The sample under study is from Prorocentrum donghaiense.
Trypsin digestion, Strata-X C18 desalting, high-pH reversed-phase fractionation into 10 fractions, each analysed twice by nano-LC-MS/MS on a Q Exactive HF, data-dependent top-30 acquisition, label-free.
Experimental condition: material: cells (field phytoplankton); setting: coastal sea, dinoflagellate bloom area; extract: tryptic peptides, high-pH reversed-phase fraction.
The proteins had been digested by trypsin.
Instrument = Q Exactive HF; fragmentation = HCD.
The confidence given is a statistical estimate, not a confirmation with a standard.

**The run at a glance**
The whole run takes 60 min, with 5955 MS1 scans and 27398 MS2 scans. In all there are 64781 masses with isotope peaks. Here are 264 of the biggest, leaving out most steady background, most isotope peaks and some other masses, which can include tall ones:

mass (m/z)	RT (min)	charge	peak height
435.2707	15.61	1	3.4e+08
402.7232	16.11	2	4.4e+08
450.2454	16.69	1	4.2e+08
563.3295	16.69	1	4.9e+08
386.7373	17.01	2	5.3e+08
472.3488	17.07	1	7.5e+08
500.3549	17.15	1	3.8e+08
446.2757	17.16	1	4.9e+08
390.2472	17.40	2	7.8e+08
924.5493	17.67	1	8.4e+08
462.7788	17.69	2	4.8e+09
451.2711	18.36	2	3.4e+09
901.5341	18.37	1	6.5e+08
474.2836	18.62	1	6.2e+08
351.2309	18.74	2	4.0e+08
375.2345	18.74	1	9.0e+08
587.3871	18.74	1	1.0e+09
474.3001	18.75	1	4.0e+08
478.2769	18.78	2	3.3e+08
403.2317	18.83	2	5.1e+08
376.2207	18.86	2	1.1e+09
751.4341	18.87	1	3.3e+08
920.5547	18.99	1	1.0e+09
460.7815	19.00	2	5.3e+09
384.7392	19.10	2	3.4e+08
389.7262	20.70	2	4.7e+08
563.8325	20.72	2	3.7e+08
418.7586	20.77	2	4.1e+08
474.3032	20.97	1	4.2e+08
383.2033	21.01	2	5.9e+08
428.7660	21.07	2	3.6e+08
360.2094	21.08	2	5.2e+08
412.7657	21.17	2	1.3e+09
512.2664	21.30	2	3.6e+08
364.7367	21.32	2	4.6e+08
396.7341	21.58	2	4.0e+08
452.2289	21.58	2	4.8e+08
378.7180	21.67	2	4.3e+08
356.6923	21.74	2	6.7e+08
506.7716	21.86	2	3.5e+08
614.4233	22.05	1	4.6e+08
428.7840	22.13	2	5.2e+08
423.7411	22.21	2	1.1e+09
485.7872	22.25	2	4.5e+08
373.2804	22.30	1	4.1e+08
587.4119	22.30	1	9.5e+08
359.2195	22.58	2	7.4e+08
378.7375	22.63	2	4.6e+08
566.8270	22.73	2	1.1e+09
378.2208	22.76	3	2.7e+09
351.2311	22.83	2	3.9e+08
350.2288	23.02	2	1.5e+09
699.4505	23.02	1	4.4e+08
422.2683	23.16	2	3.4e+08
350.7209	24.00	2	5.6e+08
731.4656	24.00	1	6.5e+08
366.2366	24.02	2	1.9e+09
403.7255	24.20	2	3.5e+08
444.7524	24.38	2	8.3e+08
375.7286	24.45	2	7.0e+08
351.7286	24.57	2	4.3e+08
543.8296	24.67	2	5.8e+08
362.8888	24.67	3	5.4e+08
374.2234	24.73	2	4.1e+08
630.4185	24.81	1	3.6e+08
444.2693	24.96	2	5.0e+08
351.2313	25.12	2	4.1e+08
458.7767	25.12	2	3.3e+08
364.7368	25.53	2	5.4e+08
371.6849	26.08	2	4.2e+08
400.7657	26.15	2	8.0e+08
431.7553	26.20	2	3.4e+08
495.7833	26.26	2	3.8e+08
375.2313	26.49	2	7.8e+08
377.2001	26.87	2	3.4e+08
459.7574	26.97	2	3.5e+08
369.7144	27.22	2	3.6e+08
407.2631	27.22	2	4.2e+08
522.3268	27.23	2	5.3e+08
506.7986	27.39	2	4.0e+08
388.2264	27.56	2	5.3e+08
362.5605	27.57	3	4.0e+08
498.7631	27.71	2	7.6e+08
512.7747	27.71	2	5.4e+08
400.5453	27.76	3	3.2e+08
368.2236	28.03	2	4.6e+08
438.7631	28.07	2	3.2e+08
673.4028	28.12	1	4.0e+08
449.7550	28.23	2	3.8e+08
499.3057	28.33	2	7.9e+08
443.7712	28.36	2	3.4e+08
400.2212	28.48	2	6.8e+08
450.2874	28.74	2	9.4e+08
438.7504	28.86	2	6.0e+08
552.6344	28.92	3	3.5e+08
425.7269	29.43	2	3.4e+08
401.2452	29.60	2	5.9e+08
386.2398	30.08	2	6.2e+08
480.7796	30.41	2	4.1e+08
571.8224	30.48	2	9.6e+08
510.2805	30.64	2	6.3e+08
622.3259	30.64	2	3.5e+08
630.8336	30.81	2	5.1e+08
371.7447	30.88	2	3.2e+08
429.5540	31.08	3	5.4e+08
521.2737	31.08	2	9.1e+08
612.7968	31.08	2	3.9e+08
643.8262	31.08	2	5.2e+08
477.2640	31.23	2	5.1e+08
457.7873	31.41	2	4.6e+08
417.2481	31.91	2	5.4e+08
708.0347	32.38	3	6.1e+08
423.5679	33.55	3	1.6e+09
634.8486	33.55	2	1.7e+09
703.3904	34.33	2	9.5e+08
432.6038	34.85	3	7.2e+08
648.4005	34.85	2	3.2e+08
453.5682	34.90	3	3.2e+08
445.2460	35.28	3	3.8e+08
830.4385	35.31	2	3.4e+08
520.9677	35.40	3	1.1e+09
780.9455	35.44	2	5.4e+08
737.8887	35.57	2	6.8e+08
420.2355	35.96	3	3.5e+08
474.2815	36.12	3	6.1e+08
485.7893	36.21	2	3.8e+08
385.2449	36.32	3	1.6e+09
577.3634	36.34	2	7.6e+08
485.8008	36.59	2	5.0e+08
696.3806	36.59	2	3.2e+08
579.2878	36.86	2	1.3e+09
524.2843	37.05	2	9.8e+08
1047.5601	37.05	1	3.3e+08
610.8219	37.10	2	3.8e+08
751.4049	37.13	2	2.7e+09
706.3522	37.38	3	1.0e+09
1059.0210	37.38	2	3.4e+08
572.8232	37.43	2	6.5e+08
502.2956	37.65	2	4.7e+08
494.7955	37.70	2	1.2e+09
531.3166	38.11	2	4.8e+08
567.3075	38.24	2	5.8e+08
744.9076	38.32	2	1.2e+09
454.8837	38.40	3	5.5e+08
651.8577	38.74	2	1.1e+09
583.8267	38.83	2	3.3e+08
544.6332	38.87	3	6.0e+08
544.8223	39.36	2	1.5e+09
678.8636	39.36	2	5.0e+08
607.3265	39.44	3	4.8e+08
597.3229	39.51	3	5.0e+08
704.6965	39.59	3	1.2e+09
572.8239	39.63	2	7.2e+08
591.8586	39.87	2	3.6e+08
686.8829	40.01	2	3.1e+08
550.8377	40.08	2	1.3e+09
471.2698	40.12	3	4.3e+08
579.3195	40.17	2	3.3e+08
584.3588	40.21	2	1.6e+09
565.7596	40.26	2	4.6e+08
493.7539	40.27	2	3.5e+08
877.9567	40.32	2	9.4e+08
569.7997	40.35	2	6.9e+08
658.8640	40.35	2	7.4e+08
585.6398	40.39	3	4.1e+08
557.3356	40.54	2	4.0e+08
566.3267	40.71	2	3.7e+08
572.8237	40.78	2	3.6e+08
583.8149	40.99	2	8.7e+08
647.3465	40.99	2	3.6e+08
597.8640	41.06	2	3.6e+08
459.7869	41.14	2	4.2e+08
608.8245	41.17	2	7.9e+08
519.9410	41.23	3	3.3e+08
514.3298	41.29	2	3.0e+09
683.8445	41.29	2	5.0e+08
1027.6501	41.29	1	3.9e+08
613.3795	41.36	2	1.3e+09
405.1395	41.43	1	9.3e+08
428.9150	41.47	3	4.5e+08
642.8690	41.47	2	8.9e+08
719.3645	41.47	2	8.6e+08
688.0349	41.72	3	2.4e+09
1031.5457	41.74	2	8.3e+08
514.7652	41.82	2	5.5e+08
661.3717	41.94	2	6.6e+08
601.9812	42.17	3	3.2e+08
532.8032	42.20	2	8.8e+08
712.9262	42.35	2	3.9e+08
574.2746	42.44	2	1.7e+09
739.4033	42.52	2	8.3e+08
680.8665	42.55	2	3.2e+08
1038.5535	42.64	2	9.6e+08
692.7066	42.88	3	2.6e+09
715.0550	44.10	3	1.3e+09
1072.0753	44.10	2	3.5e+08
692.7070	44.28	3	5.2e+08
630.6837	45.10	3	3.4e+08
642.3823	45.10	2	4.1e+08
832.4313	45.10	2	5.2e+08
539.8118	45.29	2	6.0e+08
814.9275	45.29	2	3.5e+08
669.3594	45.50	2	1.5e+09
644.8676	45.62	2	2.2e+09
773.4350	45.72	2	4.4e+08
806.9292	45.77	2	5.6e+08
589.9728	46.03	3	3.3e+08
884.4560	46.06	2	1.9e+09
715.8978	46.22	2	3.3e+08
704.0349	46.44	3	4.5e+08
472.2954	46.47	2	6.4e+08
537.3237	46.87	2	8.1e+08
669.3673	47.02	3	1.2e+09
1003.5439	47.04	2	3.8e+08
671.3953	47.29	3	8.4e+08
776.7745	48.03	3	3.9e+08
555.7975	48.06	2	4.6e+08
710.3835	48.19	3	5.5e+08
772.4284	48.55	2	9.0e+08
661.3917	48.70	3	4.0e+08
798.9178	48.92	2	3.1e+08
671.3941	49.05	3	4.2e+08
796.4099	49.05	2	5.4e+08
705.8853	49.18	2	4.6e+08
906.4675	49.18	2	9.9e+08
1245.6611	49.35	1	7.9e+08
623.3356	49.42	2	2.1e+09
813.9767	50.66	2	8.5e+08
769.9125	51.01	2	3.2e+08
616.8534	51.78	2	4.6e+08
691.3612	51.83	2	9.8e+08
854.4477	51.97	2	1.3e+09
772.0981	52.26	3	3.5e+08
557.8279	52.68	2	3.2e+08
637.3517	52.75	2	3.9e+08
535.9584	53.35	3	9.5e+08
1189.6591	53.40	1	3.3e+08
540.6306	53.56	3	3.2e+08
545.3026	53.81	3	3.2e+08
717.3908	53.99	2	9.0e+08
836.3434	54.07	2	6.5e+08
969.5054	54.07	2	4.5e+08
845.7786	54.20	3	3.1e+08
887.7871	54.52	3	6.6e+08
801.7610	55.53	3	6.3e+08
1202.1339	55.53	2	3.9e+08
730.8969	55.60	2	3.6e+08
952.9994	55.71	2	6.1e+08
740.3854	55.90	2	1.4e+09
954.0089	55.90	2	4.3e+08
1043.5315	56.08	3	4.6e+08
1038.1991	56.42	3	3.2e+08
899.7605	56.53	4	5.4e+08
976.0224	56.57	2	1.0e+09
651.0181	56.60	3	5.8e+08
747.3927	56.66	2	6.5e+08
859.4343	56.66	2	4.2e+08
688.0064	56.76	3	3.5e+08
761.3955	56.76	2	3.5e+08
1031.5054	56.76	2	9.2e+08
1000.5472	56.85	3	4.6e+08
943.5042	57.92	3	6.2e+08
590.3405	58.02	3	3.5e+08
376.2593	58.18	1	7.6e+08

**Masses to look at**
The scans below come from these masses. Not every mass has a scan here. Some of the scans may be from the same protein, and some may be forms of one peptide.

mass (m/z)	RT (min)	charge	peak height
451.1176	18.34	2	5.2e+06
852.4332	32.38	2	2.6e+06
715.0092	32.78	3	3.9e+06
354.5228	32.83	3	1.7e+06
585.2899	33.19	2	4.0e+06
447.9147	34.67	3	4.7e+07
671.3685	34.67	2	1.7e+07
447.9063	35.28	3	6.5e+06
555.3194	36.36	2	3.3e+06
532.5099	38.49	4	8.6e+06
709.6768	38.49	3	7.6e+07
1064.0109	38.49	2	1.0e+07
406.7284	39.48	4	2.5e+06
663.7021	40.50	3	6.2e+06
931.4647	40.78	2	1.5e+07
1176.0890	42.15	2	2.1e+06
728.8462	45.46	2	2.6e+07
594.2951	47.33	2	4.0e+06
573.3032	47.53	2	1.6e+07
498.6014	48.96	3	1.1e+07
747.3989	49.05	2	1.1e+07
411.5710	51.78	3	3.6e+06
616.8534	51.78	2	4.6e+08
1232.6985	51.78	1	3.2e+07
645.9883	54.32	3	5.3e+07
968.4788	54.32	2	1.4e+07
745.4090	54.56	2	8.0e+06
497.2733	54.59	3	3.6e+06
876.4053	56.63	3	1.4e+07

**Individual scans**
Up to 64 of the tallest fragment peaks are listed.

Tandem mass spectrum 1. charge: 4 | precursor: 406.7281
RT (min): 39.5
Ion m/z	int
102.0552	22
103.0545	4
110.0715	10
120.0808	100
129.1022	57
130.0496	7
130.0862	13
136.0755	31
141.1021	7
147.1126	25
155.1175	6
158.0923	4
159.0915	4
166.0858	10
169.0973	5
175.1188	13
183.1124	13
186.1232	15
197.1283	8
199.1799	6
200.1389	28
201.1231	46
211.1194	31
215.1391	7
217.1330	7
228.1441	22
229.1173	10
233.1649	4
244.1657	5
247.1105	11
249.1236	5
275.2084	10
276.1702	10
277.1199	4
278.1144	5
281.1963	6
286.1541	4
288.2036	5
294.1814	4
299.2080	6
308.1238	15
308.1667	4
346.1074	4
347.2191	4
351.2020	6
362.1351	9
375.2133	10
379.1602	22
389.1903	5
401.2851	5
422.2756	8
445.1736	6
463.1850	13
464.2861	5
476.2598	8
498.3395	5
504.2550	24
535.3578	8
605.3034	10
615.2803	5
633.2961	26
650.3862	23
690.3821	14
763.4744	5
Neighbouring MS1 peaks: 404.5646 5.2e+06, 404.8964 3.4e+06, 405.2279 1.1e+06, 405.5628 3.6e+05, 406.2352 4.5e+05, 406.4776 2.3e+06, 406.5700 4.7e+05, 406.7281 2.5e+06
Labelled peaks: 102.0552 -> imm. E; 120.0808 -> imm. F; 129.1022 -> y1-H2O; 130.0862 -> y1-NH3; 147.1126 -> y1; 211.1194 -> b2-NH3; 228.1441 -> b2; 275.2084 -> y2; 347.2191 -> a3; 375.2133 -> b3; 422.2756 -> y3; 476.2598 -> a4; 504.2550 -> b4; 535.3578 -> y4; 605.3034 -> a5; 615.2803 -> b5-H2O; 633.2961 -> b5; 650.3862 -> y5; 763.4744 -> y6
Putative IDs:
1. ARFEELNLDLFKK selected as M+1: confident, 98%

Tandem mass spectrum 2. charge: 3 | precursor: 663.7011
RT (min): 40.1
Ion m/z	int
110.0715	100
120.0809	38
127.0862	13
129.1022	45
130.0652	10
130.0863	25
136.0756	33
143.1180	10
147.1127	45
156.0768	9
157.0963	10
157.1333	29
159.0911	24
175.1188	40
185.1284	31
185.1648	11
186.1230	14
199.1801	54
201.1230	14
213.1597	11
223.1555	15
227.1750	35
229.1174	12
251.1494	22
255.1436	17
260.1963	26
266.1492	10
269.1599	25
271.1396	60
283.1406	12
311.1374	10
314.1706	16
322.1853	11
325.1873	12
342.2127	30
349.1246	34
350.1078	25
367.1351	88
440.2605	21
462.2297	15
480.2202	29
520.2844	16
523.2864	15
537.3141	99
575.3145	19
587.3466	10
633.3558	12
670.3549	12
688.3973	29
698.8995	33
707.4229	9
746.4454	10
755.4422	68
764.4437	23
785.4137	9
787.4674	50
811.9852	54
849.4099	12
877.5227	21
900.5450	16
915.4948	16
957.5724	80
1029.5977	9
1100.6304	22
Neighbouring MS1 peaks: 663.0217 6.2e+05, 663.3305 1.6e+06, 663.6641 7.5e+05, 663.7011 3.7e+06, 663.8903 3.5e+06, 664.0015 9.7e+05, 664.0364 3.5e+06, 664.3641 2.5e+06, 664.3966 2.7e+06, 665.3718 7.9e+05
Labelled peaks: 110.0715 -> imm. H; 120.0809 -> imm. F; 175.1188 -> y1; 186.1230 -> GK internal; 199.1801 -> IL-CO internal; 223.1555 -> HI-CO internal; 227.1750 -> IL internal; 251.1494 -> HI internal; 255.1436 -> y2-NH3; 266.1492 -> PPA internal; 269.1599 -> y5²⁺; 349.1246 -> b3-H2O; 350.1078 -> b3-NH3; 367.1351 -> b3; 440.2605 -> y4; 480.2202 -> b4; 520.2844 -> y5-NH3; 537.3141 -> y5; 587.3466 -> y16³⁺; 670.3549 -> b12²⁺; 698.8995 -> y13²⁺; 707.4229 -> y7; 755.4422 -> y14²⁺; 811.9852 -> y15²⁺
Putative IDs:
1. DNHILGKFE[Methyl]LTGIPPAPR: unlikely, 20%
2. DNHILGK[Methyl]FELTGIPPAPR: unlikely, 15%
3. something else: likely, 65%
Positional isomers that this scan does not fully resolve.

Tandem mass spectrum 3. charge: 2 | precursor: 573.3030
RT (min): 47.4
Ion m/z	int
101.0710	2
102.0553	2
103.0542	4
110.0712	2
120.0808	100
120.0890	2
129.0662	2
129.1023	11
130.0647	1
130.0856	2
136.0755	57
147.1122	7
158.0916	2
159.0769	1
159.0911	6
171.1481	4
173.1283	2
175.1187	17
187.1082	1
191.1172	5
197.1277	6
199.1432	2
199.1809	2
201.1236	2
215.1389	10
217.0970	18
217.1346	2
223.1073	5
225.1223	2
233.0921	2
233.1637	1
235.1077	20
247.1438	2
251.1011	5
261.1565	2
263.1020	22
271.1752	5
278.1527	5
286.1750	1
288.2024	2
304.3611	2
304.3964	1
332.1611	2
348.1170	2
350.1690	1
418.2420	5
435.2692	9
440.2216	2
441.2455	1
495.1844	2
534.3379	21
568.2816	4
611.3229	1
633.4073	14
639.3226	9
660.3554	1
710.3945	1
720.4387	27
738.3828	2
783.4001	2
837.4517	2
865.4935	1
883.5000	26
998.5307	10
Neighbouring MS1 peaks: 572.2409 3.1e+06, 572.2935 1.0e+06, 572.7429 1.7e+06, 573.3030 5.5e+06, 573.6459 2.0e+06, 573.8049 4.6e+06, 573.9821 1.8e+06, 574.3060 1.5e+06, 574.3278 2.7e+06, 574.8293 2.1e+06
Labelled peaks: 120.0808 -> imm. F; 136.0755 -> imm. Y; 158.0916 -> y1-NH3; 171.1481 -> VV-CO internal; 175.1187 -> y1; 187.1082 -> SV internal; 199.1432 -> VV internal; 223.1073 -> YS-CO internal; 233.0921 -> YS-H2O internal; 235.1077 -> a2; 247.1438 -> VF internal; 251.1011 -> YS internal; 263.1020 -> b2; 271.1752 -> y2-NH3; 286.1750 -> SVV internal; 288.2024 -> y2; 332.1611 -> YSV-H2O internal; 350.1690 -> YSV internal; 418.2420 -> y3-NH3; 435.2692 -> y3; 495.1844 -> b4-H2O; 534.3379 -> y4; 633.4073 -> y5; 720.4387 -> y6; 865.4935 -> y7-H2O; 883.5000 -> y7; 998.5307 -> y8
Putative IDs:
1. FDYSVVFLR: confident, 99%

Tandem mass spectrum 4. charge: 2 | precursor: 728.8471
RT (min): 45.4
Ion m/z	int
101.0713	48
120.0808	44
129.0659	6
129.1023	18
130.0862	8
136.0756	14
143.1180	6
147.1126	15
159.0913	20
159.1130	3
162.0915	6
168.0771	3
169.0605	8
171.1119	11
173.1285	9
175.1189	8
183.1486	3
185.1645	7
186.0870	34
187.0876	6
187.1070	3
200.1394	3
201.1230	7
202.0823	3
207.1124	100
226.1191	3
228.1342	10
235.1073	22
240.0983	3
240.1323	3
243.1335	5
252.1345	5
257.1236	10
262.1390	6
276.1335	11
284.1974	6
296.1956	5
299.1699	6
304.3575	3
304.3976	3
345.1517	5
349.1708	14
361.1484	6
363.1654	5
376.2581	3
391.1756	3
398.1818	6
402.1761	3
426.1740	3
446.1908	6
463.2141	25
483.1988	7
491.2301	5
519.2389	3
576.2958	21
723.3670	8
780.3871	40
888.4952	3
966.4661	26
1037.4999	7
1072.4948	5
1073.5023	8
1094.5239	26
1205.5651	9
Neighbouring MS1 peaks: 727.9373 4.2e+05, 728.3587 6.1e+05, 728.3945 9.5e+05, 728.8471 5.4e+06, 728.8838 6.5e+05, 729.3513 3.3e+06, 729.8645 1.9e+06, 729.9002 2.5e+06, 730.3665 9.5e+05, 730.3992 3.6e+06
Labelled peaks: 101.0713 -> imm. Q; 120.0808 -> imm. F; 129.0659 -> GA internal; 129.1023 -> y1-H2O; 130.0862 -> y1-NH3; 147.1126 -> y1; 159.0913 -> imm. W; 186.0870 -> QG internal; 200.1394 -> LN-CO internal; 202.0823 -> NS internal; 207.1124 -> a2; 228.1342 -> LN internal; 235.1073 -> b2; 257.1236 -> QGA internal; 262.1390 -> y2; 276.1335 -> FQ internal; 345.1517 -> b3-H2O; 349.1708 -> y3; 363.1654 -> b3; 391.1756 -> WGF internal; 402.1761 -> b4-H2O; 446.1908 -> y4-NH3; 463.2141 -> y4; 576.2958 -> y5; 723.3670 -> y6; 780.3871 -> y7; 966.4661 -> y8; 1037.4999 -> y9; 1094.5239 -> y10; 1205.5651 -> y11-NH3
Putative IDs:
1. SFQGAWGFLNSDK: confident, 99%

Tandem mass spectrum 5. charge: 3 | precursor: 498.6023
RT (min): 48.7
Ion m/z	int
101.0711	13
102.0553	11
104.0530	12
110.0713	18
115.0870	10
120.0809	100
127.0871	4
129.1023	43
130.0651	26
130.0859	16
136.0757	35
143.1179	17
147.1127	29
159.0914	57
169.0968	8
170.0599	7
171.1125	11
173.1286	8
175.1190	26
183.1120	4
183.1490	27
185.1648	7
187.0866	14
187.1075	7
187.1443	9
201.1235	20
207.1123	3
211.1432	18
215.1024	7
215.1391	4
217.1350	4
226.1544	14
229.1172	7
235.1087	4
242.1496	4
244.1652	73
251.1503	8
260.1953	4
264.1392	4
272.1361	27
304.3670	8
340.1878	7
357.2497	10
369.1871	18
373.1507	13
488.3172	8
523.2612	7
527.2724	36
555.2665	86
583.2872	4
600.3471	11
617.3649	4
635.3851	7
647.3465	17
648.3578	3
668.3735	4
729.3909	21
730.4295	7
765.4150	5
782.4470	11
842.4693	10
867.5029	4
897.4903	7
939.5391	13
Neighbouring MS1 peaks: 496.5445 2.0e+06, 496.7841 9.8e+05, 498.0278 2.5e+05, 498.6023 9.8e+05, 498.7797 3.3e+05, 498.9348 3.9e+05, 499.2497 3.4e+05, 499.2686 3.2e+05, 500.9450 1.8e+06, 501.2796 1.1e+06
Labelled peaks: 102.0553 -> imm. E; 129.1023 -> y1-H2O; 130.0859 -> y1-NH3; 147.1127 -> y1; 159.0914 -> imm. W; 226.1544 -> y2-H2O; 244.1652 -> y2; 272.1361 -> b2; 340.1878 -> PLE internal; 357.2497 -> y3; 369.1871 -> b3; 373.1507 -> EGW internal; 527.2724 -> a4; 555.2665 -> b4; 583.2872 -> PLEGW internal; 600.3471 -> y5; 729.3909 -> y6; 842.4693 -> y7; 939.5391 -> y8
Putative IDs:
1. RDPWPLEGWLPK: confident, 99%

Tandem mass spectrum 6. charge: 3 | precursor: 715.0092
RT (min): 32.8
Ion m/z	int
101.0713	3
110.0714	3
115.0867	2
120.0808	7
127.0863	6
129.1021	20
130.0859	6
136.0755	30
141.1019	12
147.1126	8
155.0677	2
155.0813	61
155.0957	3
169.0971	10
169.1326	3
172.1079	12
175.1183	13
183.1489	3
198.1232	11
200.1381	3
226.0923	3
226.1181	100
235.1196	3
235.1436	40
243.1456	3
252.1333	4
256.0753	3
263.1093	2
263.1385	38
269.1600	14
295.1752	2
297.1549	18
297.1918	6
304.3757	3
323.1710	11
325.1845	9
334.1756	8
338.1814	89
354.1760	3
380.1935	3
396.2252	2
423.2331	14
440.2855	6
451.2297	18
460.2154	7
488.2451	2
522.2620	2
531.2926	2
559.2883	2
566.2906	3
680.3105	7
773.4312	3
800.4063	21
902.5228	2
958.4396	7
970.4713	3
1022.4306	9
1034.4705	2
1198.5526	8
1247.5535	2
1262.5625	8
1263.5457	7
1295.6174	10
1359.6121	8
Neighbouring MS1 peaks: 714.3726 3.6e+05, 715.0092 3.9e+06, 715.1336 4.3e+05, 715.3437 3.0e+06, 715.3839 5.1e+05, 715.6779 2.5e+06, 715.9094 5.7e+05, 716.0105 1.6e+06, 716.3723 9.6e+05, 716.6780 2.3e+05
Labelled peaks: 110.0714 -> imm. H; 136.0755 -> imm. Y; 175.1183 -> y1; 226.1181 -> APG internal; 235.1436 -> a2; 263.1385 -> b2; 297.1549 -> APGA internal; 323.1710 -> PGAP internal; 334.1756 -> b3; 338.1814 -> y2; 380.1935 -> PGAPG internal; 451.2297 -> PGAPGA internal; 488.2451 -> b5; 531.2926 -> a6; 559.2883 -> b6; 566.2906 -> y4; 680.3105 -> y11²⁺; 800.4063 -> y6; 970.4713 -> y8-CH4SO; 1034.4705 -> y8; 1262.5625 -> y10; 1295.6174 -> y11-CH4SO; 1359.6121 -> y11
Putative IDs:
1. VYAPGAPGAPPMSM[Oxidation]PHLDYR: probable, 95%

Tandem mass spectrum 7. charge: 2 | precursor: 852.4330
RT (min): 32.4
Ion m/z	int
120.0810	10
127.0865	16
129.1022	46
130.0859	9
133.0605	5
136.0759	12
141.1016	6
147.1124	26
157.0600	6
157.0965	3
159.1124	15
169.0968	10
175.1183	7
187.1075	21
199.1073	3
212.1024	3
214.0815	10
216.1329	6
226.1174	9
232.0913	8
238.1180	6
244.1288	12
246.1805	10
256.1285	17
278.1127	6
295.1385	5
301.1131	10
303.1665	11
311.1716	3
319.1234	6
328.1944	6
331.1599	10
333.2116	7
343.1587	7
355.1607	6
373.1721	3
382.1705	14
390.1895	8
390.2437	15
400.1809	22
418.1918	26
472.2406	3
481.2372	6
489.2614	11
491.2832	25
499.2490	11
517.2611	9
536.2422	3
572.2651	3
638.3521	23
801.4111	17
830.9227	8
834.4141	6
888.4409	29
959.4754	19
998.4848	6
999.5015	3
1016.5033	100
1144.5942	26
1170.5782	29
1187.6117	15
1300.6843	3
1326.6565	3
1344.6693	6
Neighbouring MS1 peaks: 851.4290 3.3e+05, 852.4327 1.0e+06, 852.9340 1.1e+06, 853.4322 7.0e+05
Labelled peaks: 120.0810 -> imm. F; 129.1022 -> y1-H2O; 130.0859 -> y1-NH3; 136.0759 -> imm. Y; 147.1124 -> y1; 157.0965 -> GV internal; 159.1124 -> a2; 169.0968 -> b2-H2O; 187.1075 -> b2; 214.0815 -> SSG-H2O internal; 226.1174 -> SGV-H2O internal; 232.0913 -> SSG internal; 244.1288 -> SGV internal; 246.1805 -> y2; 256.1285 -> b3-H2O; 319.1234 -> SSSG internal; 328.1944 -> GVK[Carbamyl] internal; 331.1599 -> SSGV internal; 333.2116 -> y3; 343.1587 -> b4-H2O; 400.1809 -> b5-H2O; 418.1918 -> b5; 491.2832 -> y5; 499.2490 -> b6-H2O; 517.2611 -> b6; 638.3521 -> y6; 801.4111 -> y7; 888.4409 -> y8; 959.4754 -> y9; 998.4848 -> y10-H2O; 1016.5033 -> y10; 1170.5782 -> y11-NH3; 1187.6117 -> y11; 1326.6565 -> y13-NH3
Putative IDs:
1. VSSSGVK[Carbamyl]GASYFTGSVK: probable, 90%

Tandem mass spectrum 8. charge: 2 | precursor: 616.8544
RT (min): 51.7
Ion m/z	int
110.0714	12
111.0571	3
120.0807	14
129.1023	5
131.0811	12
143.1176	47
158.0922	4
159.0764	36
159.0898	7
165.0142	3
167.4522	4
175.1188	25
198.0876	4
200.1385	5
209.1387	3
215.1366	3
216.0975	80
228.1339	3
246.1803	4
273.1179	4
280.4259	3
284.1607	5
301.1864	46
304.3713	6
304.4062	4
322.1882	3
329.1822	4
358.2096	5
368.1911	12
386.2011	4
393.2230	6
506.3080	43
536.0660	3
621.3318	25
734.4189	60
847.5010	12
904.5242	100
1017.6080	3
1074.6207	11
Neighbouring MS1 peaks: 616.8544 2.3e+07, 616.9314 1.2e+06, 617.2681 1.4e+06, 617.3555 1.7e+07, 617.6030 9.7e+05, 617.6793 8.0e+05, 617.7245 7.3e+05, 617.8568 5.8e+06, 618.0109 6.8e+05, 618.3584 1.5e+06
Labelled peaks: 120.0807 -> imm. F; 131.0811 -> a2; 158.0922 -> y1-NH3; 159.0764 -> b2; 175.1188 -> y1; 198.0876 -> b3-H2O; 216.0975 -> b3; 228.1339 -> GGI internal; 301.1864 -> a4; 322.1882 -> y2; 329.1822 -> b4; 358.2096 -> a5; 368.1911 -> b5-H2O; 386.2011 -> b5; 393.2230 -> y3; 506.3080 -> y4; 621.3318 -> y5; 734.4189 -> y6; 847.5010 -> y7; 904.5242 -> y8; 1017.6080 -> y9; 1074.6207 -> y10
Putative IDs:
1. TGGIGIIDLAFR: confident, 99%

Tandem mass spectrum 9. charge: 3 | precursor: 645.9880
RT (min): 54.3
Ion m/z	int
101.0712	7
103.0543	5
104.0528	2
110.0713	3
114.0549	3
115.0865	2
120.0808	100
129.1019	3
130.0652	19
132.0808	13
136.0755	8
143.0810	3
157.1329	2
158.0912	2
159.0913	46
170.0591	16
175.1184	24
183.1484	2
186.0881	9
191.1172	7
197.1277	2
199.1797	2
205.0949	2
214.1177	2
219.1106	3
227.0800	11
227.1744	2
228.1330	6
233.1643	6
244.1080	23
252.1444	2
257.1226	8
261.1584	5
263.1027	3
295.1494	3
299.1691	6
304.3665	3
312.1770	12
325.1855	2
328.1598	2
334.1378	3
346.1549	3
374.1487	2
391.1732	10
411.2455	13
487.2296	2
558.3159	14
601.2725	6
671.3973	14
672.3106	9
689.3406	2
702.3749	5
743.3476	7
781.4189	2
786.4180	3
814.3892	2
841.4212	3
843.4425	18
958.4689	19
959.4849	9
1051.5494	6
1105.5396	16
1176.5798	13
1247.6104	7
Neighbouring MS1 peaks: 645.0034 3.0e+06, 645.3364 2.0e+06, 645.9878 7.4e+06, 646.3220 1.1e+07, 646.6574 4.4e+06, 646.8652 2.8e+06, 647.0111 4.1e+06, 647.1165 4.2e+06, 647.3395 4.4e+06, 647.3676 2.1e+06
Labelled peaks: 110.0713 -> imm. H; 115.0865 -> AA-CO internal; 120.0808 -> imm. F; 143.0810 -> AA internal; 158.0912 -> y1-NH3; 159.0913 -> imm. W; 175.1184 -> y1; 186.0881 -> NA internal; 191.1172 -> AF-CO internal; 205.0949 -> GF internal; 214.1177 -> AAA internal; 219.1106 -> AF internal; 228.1330 -> LN internal; 233.1643 -> FL-CO internal; 244.1080 -> b2; 257.1226 -> NAA internal; 261.1584 -> FL internal; 263.1027 -> FD internal; 295.1494 -> y2-NH3; 299.1691 -> LNA internal; 312.1770 -> y2; 328.1598 -> NAAA internal; 334.1378 -> AFD internal; 391.1732 -> b3; 411.2455 -> y3; 558.3159 -> y4; 601.2725 -> b5-NH3; 671.3973 -> y5; 672.3106 -> b6-NH3; 689.3406 -> b6; 743.3476 -> b7-NH3; 786.4180 -> y6; 814.3892 -> b8-NH3; 843.4425 -> y7; 958.4689 -> y8; 1105.5396 -> y9; 1176.5798 -> y10; 1247.6104 -> y11
Putative IDs:
1. WGFLNAAAFDGDLFVHR: confident, 99%

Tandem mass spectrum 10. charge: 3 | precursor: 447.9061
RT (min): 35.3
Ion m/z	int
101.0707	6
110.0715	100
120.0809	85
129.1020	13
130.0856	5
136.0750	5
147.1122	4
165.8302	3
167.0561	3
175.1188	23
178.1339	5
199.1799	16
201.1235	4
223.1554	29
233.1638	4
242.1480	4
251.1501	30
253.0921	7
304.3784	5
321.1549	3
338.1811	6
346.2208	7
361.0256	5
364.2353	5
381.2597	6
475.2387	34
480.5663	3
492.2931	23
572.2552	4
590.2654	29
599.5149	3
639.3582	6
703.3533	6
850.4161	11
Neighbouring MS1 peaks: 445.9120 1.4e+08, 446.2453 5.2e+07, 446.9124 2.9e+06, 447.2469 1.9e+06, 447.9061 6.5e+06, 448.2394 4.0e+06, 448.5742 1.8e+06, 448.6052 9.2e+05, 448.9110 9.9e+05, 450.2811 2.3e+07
Labelled peaks: 101.0707 -> imm. Q; 110.0715 -> imm. H; 120.0809 -> imm. F; 136.0750 -> imm. Y; 175.1188 -> y1; 223.1554 -> a2; 242.1480 -> LQ internal; 251.1501 -> b2; 253.0921 -> DH internal; 321.1549 -> y2-NH3; 338.1811 -> y2; 346.2208 -> b3-H2O; 364.2353 -> b3; 475.2387 -> y3; 492.2931 -> b4; 572.2552 -> y4-H2O; 590.2654 -> y4; 639.3582 -> b5; 703.3533 -> y5; 850.4161 -> y6
Putative IDs:
1. HLLQFIDHYR: confident, 99%

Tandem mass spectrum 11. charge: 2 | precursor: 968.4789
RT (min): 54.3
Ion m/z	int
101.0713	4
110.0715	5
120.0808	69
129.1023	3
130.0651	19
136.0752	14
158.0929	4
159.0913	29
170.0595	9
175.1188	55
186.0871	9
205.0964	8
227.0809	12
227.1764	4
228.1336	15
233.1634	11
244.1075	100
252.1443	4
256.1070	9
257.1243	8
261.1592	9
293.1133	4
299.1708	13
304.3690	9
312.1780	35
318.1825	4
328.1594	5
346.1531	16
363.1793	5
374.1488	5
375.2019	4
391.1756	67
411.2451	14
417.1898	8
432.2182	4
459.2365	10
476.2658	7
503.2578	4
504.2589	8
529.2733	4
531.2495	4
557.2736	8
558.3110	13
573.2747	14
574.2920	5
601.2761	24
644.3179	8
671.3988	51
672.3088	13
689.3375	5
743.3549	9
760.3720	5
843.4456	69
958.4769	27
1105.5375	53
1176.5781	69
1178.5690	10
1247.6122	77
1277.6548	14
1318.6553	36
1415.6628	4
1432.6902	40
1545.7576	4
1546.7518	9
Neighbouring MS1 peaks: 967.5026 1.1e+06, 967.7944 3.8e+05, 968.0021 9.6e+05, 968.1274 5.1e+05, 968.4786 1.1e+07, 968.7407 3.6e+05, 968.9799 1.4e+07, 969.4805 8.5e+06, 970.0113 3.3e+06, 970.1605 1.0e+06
Same neutral mass as scan 9, at another charge and at about the same time. Recurring here: that scan's y3, y4, y5, y7, y8, y9, y10 and y11.
Labelled peaks: 110.0715 -> imm. H; 120.0808 -> imm. F; 158.0929 -> y1-NH3; 159.0913 -> imm. W; 175.1188 -> y1; 186.0871 -> NA internal; 205.0964 -> GF internal; 228.1336 -> LN internal; 233.1634 -> FL-CO internal; 244.1075 -> b2; 257.1243 -> NAA internal; 261.1592 -> FL internal; 299.1708 -> LNA internal; 312.1780 -> y2; 318.1825 -> GFL internal; 328.1594 -> NAAA internal; 363.1793 -> a3; 375.2019 -> FLN internal; 391.1756 -> b3; 411.2451 -> y3; 476.2658 -> a4; 504.2589 -> b4; 558.3110 -> y4; 601.2761 -> b5-NH3; 671.3988 -> y5; 672.3088 -> b6-NH3; 689.3375 -> b6; 743.3549 -> b7-NH3; 760.3720 -> b7; 843.4456 -> y7; 958.4769 -> y8; 1105.5375 -> y9; 1176.5781 -> y10; 1247.6122 -> y11; 1318.6553 -> y12; 1415.6628 -> y13-NH3; 1432.6902 -> y13; 1545.7576 -> y14
Putative IDs:
1. WGFLNAAAFDGDLFVHR: confident, 99%

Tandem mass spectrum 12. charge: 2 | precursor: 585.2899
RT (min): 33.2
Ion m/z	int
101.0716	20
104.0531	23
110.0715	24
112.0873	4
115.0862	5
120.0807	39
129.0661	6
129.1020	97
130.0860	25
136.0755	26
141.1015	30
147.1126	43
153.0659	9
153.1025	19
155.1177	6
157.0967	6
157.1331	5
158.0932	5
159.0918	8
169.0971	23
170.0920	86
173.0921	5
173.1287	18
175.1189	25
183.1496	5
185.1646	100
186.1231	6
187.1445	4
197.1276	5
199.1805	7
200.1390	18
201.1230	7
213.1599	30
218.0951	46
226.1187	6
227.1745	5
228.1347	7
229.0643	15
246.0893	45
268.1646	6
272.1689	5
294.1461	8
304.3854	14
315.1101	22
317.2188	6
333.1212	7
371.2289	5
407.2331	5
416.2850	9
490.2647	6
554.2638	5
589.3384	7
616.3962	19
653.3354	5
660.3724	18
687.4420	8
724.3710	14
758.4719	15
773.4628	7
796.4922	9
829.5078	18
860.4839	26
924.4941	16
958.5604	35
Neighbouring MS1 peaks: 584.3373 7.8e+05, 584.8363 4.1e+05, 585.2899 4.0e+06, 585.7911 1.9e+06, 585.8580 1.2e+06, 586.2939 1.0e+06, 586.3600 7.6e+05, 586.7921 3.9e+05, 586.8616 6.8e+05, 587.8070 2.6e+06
Labelled peaks: 104.0531 -> imm. M; 129.1020 -> y1-H2O; 130.0860 -> y1-NH3; 147.1126 -> y1; 218.0951 -> a2; 229.0643 -> b2-NH3; 246.0893 -> b2; 294.1461 -> y2; 315.1101 -> b3-H2O; 333.1212 -> b3; 371.2289 -> SLAV internal; 407.2331 -> y3; 490.2647 -> y4-CH4SO; 554.2638 -> y4; 589.3384 -> y5-CH4SO; 653.3354 -> y5; 660.3724 -> y6-CH4SO; 724.3710 -> y6; 860.4839 -> y8-CH4SO; 924.4941 -> y8
Putative IDs:
1. NMSLAVM[Oxidation]LM[Oxidation]K: confident, 99%

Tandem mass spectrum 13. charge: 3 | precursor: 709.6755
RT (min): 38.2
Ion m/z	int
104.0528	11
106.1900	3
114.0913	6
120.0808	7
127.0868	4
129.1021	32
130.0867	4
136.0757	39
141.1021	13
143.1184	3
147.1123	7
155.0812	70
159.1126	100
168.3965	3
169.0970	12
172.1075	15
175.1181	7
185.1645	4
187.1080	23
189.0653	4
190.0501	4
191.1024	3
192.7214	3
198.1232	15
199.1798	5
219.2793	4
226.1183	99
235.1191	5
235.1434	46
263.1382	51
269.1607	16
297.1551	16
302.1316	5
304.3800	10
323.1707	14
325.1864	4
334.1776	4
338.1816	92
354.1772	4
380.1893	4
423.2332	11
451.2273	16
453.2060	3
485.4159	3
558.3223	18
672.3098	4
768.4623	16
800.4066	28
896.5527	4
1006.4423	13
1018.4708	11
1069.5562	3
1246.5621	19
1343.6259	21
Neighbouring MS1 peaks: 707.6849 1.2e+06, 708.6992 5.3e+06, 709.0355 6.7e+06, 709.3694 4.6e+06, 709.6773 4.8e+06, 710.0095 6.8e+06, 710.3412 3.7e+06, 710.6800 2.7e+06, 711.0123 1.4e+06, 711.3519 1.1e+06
Relative to scan 6, this peptide measures about 16.00 Da lighter. Shared peaks include that scan's b2, b3, y1, y2 and y6. Moved by the same mass, divided by the ion's charge: that scan's y8 to 1018.4708, y10 to 1246.5621, y11 to 1343.6259, y11²⁺ to 672.3098.
Labelled peaks: 104.0528 -> imm. M; 136.0757 -> imm. Y; 175.1181 -> y1; 226.1183 -> APG internal; 235.1434 -> a2; 263.1382 -> b2; 297.1551 -> APGA internal; 323.1707 -> PGAP internal; 334.1776 -> b3; 338.1816 -> y2; 380.1893 -> PGAPG internal; 451.2273 -> PGAPGA internal; 453.2060 -> y3; 672.3098 -> y11²⁺; 800.4066 -> y6; 1018.4708 -> y8; 1246.5621 -> y10; 1343.6259 -> y11
Putative IDs:
1. VYAPGAPGAPPMSMPHLDYR: probable, 90%

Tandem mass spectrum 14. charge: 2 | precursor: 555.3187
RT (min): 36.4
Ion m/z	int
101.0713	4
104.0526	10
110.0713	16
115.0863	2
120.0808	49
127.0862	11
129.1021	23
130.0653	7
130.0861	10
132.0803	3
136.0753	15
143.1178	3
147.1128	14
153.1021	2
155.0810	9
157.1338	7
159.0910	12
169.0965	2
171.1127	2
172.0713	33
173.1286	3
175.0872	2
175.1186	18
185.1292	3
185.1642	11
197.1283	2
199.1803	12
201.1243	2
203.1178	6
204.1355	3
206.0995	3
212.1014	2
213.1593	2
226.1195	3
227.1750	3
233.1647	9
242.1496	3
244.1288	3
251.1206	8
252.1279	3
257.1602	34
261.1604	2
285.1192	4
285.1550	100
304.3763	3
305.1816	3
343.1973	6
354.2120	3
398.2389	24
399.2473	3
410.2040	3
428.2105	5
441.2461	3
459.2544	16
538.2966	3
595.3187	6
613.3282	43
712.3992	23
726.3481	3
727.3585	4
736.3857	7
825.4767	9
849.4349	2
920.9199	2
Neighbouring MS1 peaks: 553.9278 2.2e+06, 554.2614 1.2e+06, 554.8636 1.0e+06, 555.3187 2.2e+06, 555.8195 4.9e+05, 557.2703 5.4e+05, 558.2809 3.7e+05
Labelled peaks: 127.0862 -> GP-CO internal; 129.1021 -> y1-H2O; 130.0861 -> y1-NH3; 147.1128 -> y1; 155.0810 -> GP internal; 157.1338 -> AL-CO internal; 172.0713 -> b2; 185.1292 -> AL internal; 185.1642 -> LV-CO internal; 199.1803 -> LL-CO internal; 204.1355 -> y2; 213.1593 -> LV internal; 227.1750 -> LL internal; 257.1602 -> a3; 285.1550 -> b3; 305.1816 -> y3; 398.2389 -> b4; 410.2040 -> PPGTG internal; 441.2461 -> y5-H2O; 459.2544 -> y5; 538.2966 -> y6-H2O; 595.3187 -> y7-H2O; 613.3282 -> y7; 712.3992 -> y8; 825.4767 -> y9
Putative IDs:
1. [Carbamyl]-GALLVGPPGTGK: probable, 90%

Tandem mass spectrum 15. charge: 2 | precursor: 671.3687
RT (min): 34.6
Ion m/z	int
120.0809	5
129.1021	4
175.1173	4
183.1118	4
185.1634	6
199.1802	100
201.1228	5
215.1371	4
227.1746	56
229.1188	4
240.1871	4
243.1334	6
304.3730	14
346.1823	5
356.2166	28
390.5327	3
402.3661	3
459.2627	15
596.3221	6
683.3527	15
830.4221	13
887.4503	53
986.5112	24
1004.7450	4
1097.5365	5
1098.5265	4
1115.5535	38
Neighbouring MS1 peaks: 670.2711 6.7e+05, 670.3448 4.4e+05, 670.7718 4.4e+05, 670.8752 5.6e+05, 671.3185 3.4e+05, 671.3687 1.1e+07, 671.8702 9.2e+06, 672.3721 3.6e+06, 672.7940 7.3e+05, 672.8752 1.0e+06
Labelled peaks: 120.0809 -> imm. F; 175.1173 -> y1; 199.1802 -> a2; 201.1228 -> EV-CO internal; 215.1371 -> IE-CO internal; 227.1746 -> b2; 229.1188 -> EV internal; 243.1334 -> IE internal; 346.1823 -> y3; 356.2166 -> b3; 459.2627 -> y4; 596.3221 -> y5; 683.3527 -> y6; 830.4221 -> y7; 887.4503 -> y8; 986.5112 -> y9; 1097.5365 -> y10-H2O; 1098.5265 -> y10-NH3; 1115.5535 -> y10
Putative IDs:
1. LIEVGFSHLGNR: confident, 99%

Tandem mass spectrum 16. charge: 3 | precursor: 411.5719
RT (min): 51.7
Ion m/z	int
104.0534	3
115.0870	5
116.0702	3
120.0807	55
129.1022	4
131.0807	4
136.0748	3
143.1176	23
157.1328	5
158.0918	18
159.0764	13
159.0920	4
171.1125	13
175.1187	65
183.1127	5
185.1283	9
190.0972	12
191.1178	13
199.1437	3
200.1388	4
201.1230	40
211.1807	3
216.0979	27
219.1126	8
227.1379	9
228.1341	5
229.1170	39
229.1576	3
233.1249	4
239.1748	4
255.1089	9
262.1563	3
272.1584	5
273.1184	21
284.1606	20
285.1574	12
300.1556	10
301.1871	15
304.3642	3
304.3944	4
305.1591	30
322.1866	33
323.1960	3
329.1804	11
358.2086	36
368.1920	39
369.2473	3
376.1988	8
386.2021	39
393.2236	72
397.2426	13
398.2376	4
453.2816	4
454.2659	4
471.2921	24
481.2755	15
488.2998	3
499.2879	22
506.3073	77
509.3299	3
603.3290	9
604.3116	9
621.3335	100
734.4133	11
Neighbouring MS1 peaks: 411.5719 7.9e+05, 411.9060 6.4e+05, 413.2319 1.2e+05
Same neutral mass as scan 8, at another charge and at about the same time. Recurring here: that scan's b4, b5, y1, y2, y3, y4, y5 and y6.
Labelled peaks: 120.0807 -> imm. F; 131.0807 -> a2; 143.1176 -> GI-CO internal; 157.1328 -> LA-CO internal; 158.0918 -> y1-NH3; 159.0764 -> b2; 171.1125 -> GI internal; 175.1187 -> y1; 185.1283 -> LA internal; 191.1178 -> AF-CO internal; 201.1230 -> ID-CO internal; 216.0979 -> b3; 219.1126 -> AF internal; 228.1341 -> GGI internal; 229.1170 -> ID internal; 285.1574 -> GGIG internal; 300.1556 -> DLA internal; 301.1871 -> a4; 305.1591 -> y2-NH3; 322.1866 -> y2; 329.1804 -> b4; 358.2086 -> a5; 368.1920 -> b5-H2O; 376.1988 -> y3-NH3; 386.2021 -> b5; 393.2236 -> y3; 471.2921 -> a6; 481.2755 -> b6-H2O; 488.2998 -> y4-H2O; 499.2879 -> b6; 506.3073 -> y4; 603.3290 -> y5-H2O; 604.3116 -> y5-NH3; 621.3335 -> y5; 734.4133 -> y6
Putative IDs:
1. TGGIGIIDLAFR: confident, 99%

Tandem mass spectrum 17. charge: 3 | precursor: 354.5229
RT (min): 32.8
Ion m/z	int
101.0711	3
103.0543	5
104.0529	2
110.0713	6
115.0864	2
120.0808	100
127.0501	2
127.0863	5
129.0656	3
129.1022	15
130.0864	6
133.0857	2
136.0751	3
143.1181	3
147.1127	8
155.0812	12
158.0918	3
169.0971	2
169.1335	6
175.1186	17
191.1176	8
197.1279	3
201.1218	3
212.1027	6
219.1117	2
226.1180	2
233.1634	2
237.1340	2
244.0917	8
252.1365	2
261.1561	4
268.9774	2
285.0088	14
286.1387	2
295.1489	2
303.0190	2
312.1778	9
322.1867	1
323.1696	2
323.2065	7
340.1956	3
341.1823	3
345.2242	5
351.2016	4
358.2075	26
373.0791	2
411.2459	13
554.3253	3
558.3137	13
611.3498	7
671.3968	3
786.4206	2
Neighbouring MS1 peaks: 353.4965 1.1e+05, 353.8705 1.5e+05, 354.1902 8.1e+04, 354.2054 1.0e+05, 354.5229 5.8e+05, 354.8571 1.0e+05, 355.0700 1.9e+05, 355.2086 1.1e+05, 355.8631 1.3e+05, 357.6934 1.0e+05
Labelled peaks: 101.0711 -> AG-CO internal; 110.0713 -> imm. H; 120.0808 -> imm. F; 129.0656 -> AG internal; 158.0918 -> y1-NH3; 175.1186 -> y1; 191.1176 -> a2; 219.1117 -> b2; 237.1340 -> VH internal; 244.0917 -> AGD internal; 286.1387 -> GDL internal; 295.1489 -> y2-NH3; 312.1778 -> y2; 411.2459 -> y3; 558.3137 -> y4; 671.3968 -> y5; 786.4206 -> y6
Putative IDs:
1. FAGDLFVHR: confident, 99%

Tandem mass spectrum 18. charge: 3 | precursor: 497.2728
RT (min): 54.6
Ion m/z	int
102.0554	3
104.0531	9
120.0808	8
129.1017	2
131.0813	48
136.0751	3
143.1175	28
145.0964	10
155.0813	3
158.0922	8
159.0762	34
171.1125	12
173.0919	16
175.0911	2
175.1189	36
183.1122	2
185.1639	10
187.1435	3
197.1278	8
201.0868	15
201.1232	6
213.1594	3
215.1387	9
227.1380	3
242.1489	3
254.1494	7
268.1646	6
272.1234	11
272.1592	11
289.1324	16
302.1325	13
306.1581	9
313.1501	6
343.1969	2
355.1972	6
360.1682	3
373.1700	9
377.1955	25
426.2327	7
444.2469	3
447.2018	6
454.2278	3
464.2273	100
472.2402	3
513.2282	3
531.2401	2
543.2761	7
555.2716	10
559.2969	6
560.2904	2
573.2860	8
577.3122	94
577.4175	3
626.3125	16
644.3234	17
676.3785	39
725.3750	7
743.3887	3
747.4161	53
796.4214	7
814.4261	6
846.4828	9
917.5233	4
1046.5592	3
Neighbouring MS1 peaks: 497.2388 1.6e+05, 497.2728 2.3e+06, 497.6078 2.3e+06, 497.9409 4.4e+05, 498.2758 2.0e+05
Labelled peaks: 102.0554 -> imm. E; 104.0531 -> imm. M; 131.0813 -> a2; 143.1175 -> AV-CO internal; 145.0964 -> TA-CO internal; 155.0813 -> TA-H2O internal; 158.0922 -> y1-NH3; 159.0762 -> b2; 171.1125 -> AV internal; 173.0919 -> TA internal; 175.1189 -> y1; 183.1122 -> LS-H2O internal; 185.1639 -> VL-CO internal; 187.1435 -> LT-CO internal; 197.1278 -> LT-H2O internal; 201.0868 -> AE internal; 201.1232 -> LS internal; 213.1594 -> VL internal; 215.1387 -> LT internal; 242.1489 -> AVA internal; 254.1494 -> b3-H2O; 272.1234 -> AEA internal; 272.1592 -> b3; 289.1324 -> y2-NH3; 302.1325 -> TAE internal; 306.1581 -> y2; 355.1972 -> b4-H2O; 360.1682 -> y3-NH3; 373.1700 -> TAEA internal; 377.1955 -> y3; 426.2327 -> b5-H2O; 444.2469 -> b5; 447.2018 -> y4-NH3; 464.2273 -> y4; 555.2716 -> b6-H2O; 559.2969 -> y11²⁺; 560.2904 -> y5-NH3; 573.2860 -> b6; 577.3122 -> y5; 626.3125 -> b7-H2O; 644.3234 -> b7; 676.3785 -> y6; 725.3750 -> b8-H2O; 743.3887 -> b8; 747.4161 -> y7; 796.4214 -> b9-H2O; 814.4261 -> b9; 846.4828 -> y8; 917.5233 -> y9; 1046.5592 -> y10
Putative IDs:
1. SALTAEAVAVLSAMR: confident, 99%

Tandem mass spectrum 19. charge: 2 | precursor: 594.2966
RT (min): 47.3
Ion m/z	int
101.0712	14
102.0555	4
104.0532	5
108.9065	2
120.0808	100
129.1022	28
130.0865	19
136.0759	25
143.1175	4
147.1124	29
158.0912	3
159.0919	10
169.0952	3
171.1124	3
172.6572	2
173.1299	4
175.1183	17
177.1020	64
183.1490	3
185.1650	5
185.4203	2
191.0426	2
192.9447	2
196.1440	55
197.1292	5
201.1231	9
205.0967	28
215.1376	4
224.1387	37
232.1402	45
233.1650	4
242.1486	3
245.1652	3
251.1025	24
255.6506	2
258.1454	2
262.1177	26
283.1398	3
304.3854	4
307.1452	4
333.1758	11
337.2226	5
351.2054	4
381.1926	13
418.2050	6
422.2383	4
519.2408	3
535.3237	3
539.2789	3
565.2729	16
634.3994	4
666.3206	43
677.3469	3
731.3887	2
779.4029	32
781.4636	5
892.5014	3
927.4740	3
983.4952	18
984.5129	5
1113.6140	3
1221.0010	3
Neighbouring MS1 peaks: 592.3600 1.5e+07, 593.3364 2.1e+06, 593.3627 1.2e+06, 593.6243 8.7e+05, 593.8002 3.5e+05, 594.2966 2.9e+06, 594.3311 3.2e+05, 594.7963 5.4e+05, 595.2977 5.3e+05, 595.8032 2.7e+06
Labelled peaks: 120.0808 -> imm. F; 158.0912 -> y1-NH3; 175.1183 -> y1; 177.1020 -> a2; 197.1292 -> IT-H2O internal; 205.0967 -> b2; 215.1376 -> IT internal; 232.1402 -> y2; 262.1177 -> b3; 283.1398 -> y5²⁺; 418.2050 -> y4; 565.2729 -> y5; 666.3206 -> y6; 779.4029 -> y7; 983.4952 -> y9
Putative IDs:
1. GFGFITFADGR: confident, 99%

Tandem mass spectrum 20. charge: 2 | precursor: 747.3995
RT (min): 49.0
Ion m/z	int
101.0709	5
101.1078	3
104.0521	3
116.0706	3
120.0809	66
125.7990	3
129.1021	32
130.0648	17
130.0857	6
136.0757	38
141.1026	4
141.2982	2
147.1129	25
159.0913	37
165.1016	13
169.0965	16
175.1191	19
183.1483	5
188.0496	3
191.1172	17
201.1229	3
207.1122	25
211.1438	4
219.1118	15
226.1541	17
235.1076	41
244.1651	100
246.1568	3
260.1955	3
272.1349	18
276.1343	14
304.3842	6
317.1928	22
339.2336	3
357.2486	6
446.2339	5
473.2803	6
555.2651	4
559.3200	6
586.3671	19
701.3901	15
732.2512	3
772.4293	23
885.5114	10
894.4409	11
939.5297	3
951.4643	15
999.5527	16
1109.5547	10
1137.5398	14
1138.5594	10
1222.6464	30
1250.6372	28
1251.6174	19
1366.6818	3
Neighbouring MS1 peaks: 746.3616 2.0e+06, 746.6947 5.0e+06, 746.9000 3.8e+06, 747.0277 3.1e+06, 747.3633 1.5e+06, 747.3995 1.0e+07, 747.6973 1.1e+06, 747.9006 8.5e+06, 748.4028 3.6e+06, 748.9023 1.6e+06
Same neutral mass as scan 5, at another charge and at about the same time. The peaks in common include scan 5's b2, b4, y1, y2, y3 and y8.
Labelled peaks: 101.1078 -> imm. K; 129.1021 -> y1-H2O; 130.0857 -> y1-NH3; 147.1129 -> y1; 159.0913 -> imm. W; 226.1541 -> y2-H2O; 244.1651 -> y2; 272.1349 -> b2; 357.2486 -> y3; 555.2651 -> b4; 894.4409 -> b7; 939.5297 -> y8; 951.4643 -> b8; 1109.5547 -> a9; 1137.5398 -> b9; 1222.6464 -> y10; 1250.6372 -> b10
Putative IDs:
1. RDPWPLEGWLPK: confident, 99%

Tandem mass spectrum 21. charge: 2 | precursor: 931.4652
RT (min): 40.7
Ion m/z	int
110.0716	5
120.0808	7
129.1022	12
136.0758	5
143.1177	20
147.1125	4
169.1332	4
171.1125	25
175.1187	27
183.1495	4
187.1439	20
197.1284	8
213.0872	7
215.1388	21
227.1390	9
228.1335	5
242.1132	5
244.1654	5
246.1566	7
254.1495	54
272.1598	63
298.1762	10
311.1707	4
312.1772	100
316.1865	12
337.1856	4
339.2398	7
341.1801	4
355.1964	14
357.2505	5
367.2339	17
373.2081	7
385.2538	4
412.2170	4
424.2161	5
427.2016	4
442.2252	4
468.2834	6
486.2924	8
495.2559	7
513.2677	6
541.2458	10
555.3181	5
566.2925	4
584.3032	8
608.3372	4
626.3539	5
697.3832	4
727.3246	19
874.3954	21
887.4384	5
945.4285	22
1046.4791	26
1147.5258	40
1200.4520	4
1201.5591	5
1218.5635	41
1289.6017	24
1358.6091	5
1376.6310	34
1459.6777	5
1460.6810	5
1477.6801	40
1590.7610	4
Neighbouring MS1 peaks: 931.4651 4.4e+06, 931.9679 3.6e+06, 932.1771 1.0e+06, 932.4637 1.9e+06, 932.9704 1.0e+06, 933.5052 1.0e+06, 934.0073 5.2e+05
Labelled peaks: 110.0716 -> imm. H; 120.0808 -> imm. F; 143.1177 -> a2; 171.1125 -> b2; 175.1187 -> y1; 187.1439 -> IT-CO internal; 197.1284 -> IT-H2O internal; 215.1388 -> IT internal; 244.1654 -> a3; 254.1495 -> b3-H2O; 272.1598 -> b3; 298.1762 -> TIT-H2O internal; 312.1772 -> y2; 316.1865 -> TIT internal; 367.2339 -> b4-H2O; 373.2081 -> ITSA internal; 427.2016 -> y3; 468.2834 -> b5-H2O; 486.2924 -> b5; 541.2458 -> y4; 555.3181 -> b6-H2O; 626.3539 -> b7-H2O; 697.3832 -> b8-H2O; 727.3246 -> y5; 874.3954 -> y6; 945.4285 -> y7; 1046.4791 -> y8; 1147.5258 -> y9; 1218.5635 -> y10; 1289.6017 -> y11; 1358.6091 -> y12-H2O; 1376.6310 -> y12; 1459.6777 -> y13-H2O; 1460.6810 -> y13-H2O 13C; 1477.6801 -> y13; 1590.7610 -> y14
Putative IDs:
1. GITITSAATTAFWNN[Deamidated]HR: confident, 99%

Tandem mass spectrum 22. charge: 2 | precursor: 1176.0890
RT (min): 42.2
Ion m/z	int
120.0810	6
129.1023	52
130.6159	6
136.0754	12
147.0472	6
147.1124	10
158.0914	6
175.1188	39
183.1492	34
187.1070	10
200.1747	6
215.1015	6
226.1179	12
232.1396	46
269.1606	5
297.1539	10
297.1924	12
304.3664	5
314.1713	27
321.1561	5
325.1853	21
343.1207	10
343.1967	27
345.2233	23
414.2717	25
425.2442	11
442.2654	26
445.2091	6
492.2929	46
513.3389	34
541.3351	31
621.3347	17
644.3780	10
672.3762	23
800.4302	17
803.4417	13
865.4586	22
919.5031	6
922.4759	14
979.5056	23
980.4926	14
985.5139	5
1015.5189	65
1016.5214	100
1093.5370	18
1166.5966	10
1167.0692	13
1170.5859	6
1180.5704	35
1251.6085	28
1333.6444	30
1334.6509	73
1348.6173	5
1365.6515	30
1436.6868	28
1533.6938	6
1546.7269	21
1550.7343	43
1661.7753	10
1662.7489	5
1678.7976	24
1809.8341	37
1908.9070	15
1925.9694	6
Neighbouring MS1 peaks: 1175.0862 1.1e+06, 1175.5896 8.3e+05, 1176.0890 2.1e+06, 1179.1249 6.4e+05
Labelled peaks: 120.0810 -> imm. F; 158.0914 -> y1-NH3; 175.1188 -> y1; 187.1070 -> VD-CO internal; 200.1747 -> a2; 215.1015 -> VD internal; 232.1396 -> y2; 314.1713 -> VDV internal; 325.1853 -> b3-H2O; 343.1967 -> b3; 345.2233 -> y3; 414.2717 -> a4; 425.2442 -> b4-NH3; 442.2654 -> b4; 445.2091 -> DVVM internal; 492.2929 -> y4; 513.3389 -> a5; 541.3351 -> b5; 621.3347 -> y5; 644.3780 -> a6; 672.3762 -> b6; 800.4302 -> b7; 865.4586 -> y7; 922.4759 -> y8; 979.5056 -> y9; 985.5139 -> b9; 1093.5370 -> y10; 1167.0692 -> precursor-NH3²⁺; 1170.5859 -> b11; 1180.5704 -> y11; 1251.6085 -> y12; 1348.6173 -> y13-NH3; 1365.6515 -> y13; 1436.6868 -> y14; 1533.6938 -> y15-NH3; 1550.7343 -> y15; 1661.7753 -> y16-NH3; 1678.7976 -> y16; 1809.8341 -> y17; 1908.9070 -> y18
Putative IDs:
1. KVDVVMQNANASNGGPFEFLGR selected as M+1: confident, 99%

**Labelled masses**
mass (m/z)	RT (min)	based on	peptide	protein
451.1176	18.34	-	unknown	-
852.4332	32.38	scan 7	VSSSGVK[Carbamyl]GASYFTGSVK	Photosynthesis system II assembly factor Ycf48/Hcf136-like domain-containing protein (A0ABN9TTD9)
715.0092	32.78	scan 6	VYAPGAPGAPPMSM[Oxidation]PHLDYR	Malate dehydrogenase (quinone) (A0ABN9VLV4)
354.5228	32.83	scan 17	FAGDLFVHR	SH3 domain-containing protein (A0ABN9Y8Y5)
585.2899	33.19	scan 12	NMSLAVM[Oxidation]LM[Oxidation]K	Malate dehydrogenase (quinone) (A0ABN9VLV4)
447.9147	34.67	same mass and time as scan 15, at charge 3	LIEVGFSHLGNR	glycylpeptide N-tetradecanoyltransferase (A0ABN9WRX3)
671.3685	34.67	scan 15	LIEVGFSHLGNR	glycylpeptide N-tetradecanoyltransferase (A0ABN9WRX3)
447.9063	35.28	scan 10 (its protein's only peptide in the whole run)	HLLQFIDHYR	Uncharacterized protein (A0ABN9SP69) (rests on one peptide)
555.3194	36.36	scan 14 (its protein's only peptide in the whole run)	[Carbamyl]-GALLVGPPGTGK	AAA+ ATPase domain-containing protein (A0ABN9UTA5) (rests on one peptide)
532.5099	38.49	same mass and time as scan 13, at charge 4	VYAPGAPGAPPMSMPHLDYR	Malate dehydrogenase (quinone) (A0ABN9VLV4)
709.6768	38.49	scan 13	VYAPGAPGAPPMSMPHLDYR	Malate dehydrogenase (quinone) (A0ABN9VLV4)
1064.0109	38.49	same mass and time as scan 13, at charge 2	VYAPGAPGAPPMSMPHLDYR	Malate dehydrogenase (quinone) (A0ABN9VLV4)
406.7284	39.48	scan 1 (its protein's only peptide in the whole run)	ARFEELNLDLFKK selected as M+1	Uncharacterized protein (A0A7S2TCC2) (rests on one peptide)
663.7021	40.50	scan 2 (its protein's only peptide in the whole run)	DNHILGKFE[Methyl]LTGIPPAPR (only a guess)	Uncharacterized protein (A0A7S2TCC2), if the peptide is right (rests on one peptide)
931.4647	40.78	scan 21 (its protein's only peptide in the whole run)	GITITSAATTAFWNN[Deamidated]HR	Tr-type G domain-containing protein (A0ABN9PK17) (rests on one peptide)
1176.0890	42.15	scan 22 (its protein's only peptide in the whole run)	KVDVVMQNANASNGGPFEFLGR selected as M+1	AAA+ ATPase domain-containing protein (A0ABN9UTA5) (rests on one peptide)
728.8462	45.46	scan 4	SFQGAWGFLNSDK	SH3 domain-containing protein (A0ABN9Y8Y5)
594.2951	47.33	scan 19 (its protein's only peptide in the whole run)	GFGFITFADGR	CSD domain-containing protein (A0ABN9UXP1) (rests on one peptide)
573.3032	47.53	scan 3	FDYSVVFLR	glycylpeptide N-tetradecanoyltransferase (A0ABN9WRX3)
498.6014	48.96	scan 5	RDPWPLEGWLPK	SH3 domain-containing protein (A0ABN9Y8Y5)
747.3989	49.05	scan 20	RDPWPLEGWLPK	SH3 domain-containing protein (A0ABN9Y8Y5)
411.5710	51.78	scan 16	TGGIGIIDLAFR	Photosynthesis system II assembly factor Ycf48/Hcf136-like domain-containing protein (A0ABN9TTD9)
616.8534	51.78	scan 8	TGGIGIIDLAFR	Photosynthesis system II assembly factor Ycf48/Hcf136-like domain-containing protein (A0ABN9TTD9)
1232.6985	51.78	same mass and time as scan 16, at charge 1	TGGIGIIDLAFR	Photosynthesis system II assembly factor Ycf48/Hcf136-like domain-containing protein (A0ABN9TTD9)
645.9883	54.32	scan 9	WGFLNAAAFDGDLFVHR	SH3 domain-containing protein (A0ABN9Y8Y5)
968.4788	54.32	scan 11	WGFLNAAAFDGDLFVHR	SH3 domain-containing protein (A0ABN9Y8Y5)
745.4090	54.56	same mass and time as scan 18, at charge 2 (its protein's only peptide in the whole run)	SALTAEAVAVLSAMR	Uncharacterized protein (A0ABN9T638) (rests on one peptide)
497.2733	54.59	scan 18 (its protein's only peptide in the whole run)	SALTAEAVAVLSAMR	Uncharacterized protein (A0ABN9T638) (rests on one peptide)
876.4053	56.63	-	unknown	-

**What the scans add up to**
- Scans 3 and 15: 2 peptides of glycylpeptide N-tetradecanoyltransferase (PCOR1329_LOCUS68789, A0ABN9WRX3, Prorocentrum cordatum). These scans cover residues 206-214 and 609-620 of its 1005 residues.
- Scans 4, 5, 9, 11, 17 and 20: 4 peptides of SH3 domain-containing protein (PCOR1329_LOCUS83638, A0ABN9Y8Y5, Prorocentrum cordatum). These scans cover residues 175-191, 253-274 and 662-673 of its 681 residues.
- Scans 6, 12 and 13: 2 peptides of Malate dehydrogenase (quinone) (PCOR1329_LOCUS59276, A0ABN9VLV4, Prorocentrum cordatum). These scans cover residues 207-226 and 274-283 of its 383 residues.
- Scans 7, 8 and 16: 2 peptides of Photosynthesis system II assembly factor Ycf48/Hcf136-like domain-containing protein (PCOR1329_LOCUS42179, A0ABN9TTD9, Prorocentrum cordatum). These scans cover residues 56-72 and 165-176 of its 241 residues.
- Scans 14 and 22: 2 peptides of AAA+ ATPase domain-containing protein (PCOR1329_LOCUS51379, A0ABN9UTA5, Prorocentrum cordatum). These scans cover residues 43-64 and 152-163 of its 569 residues.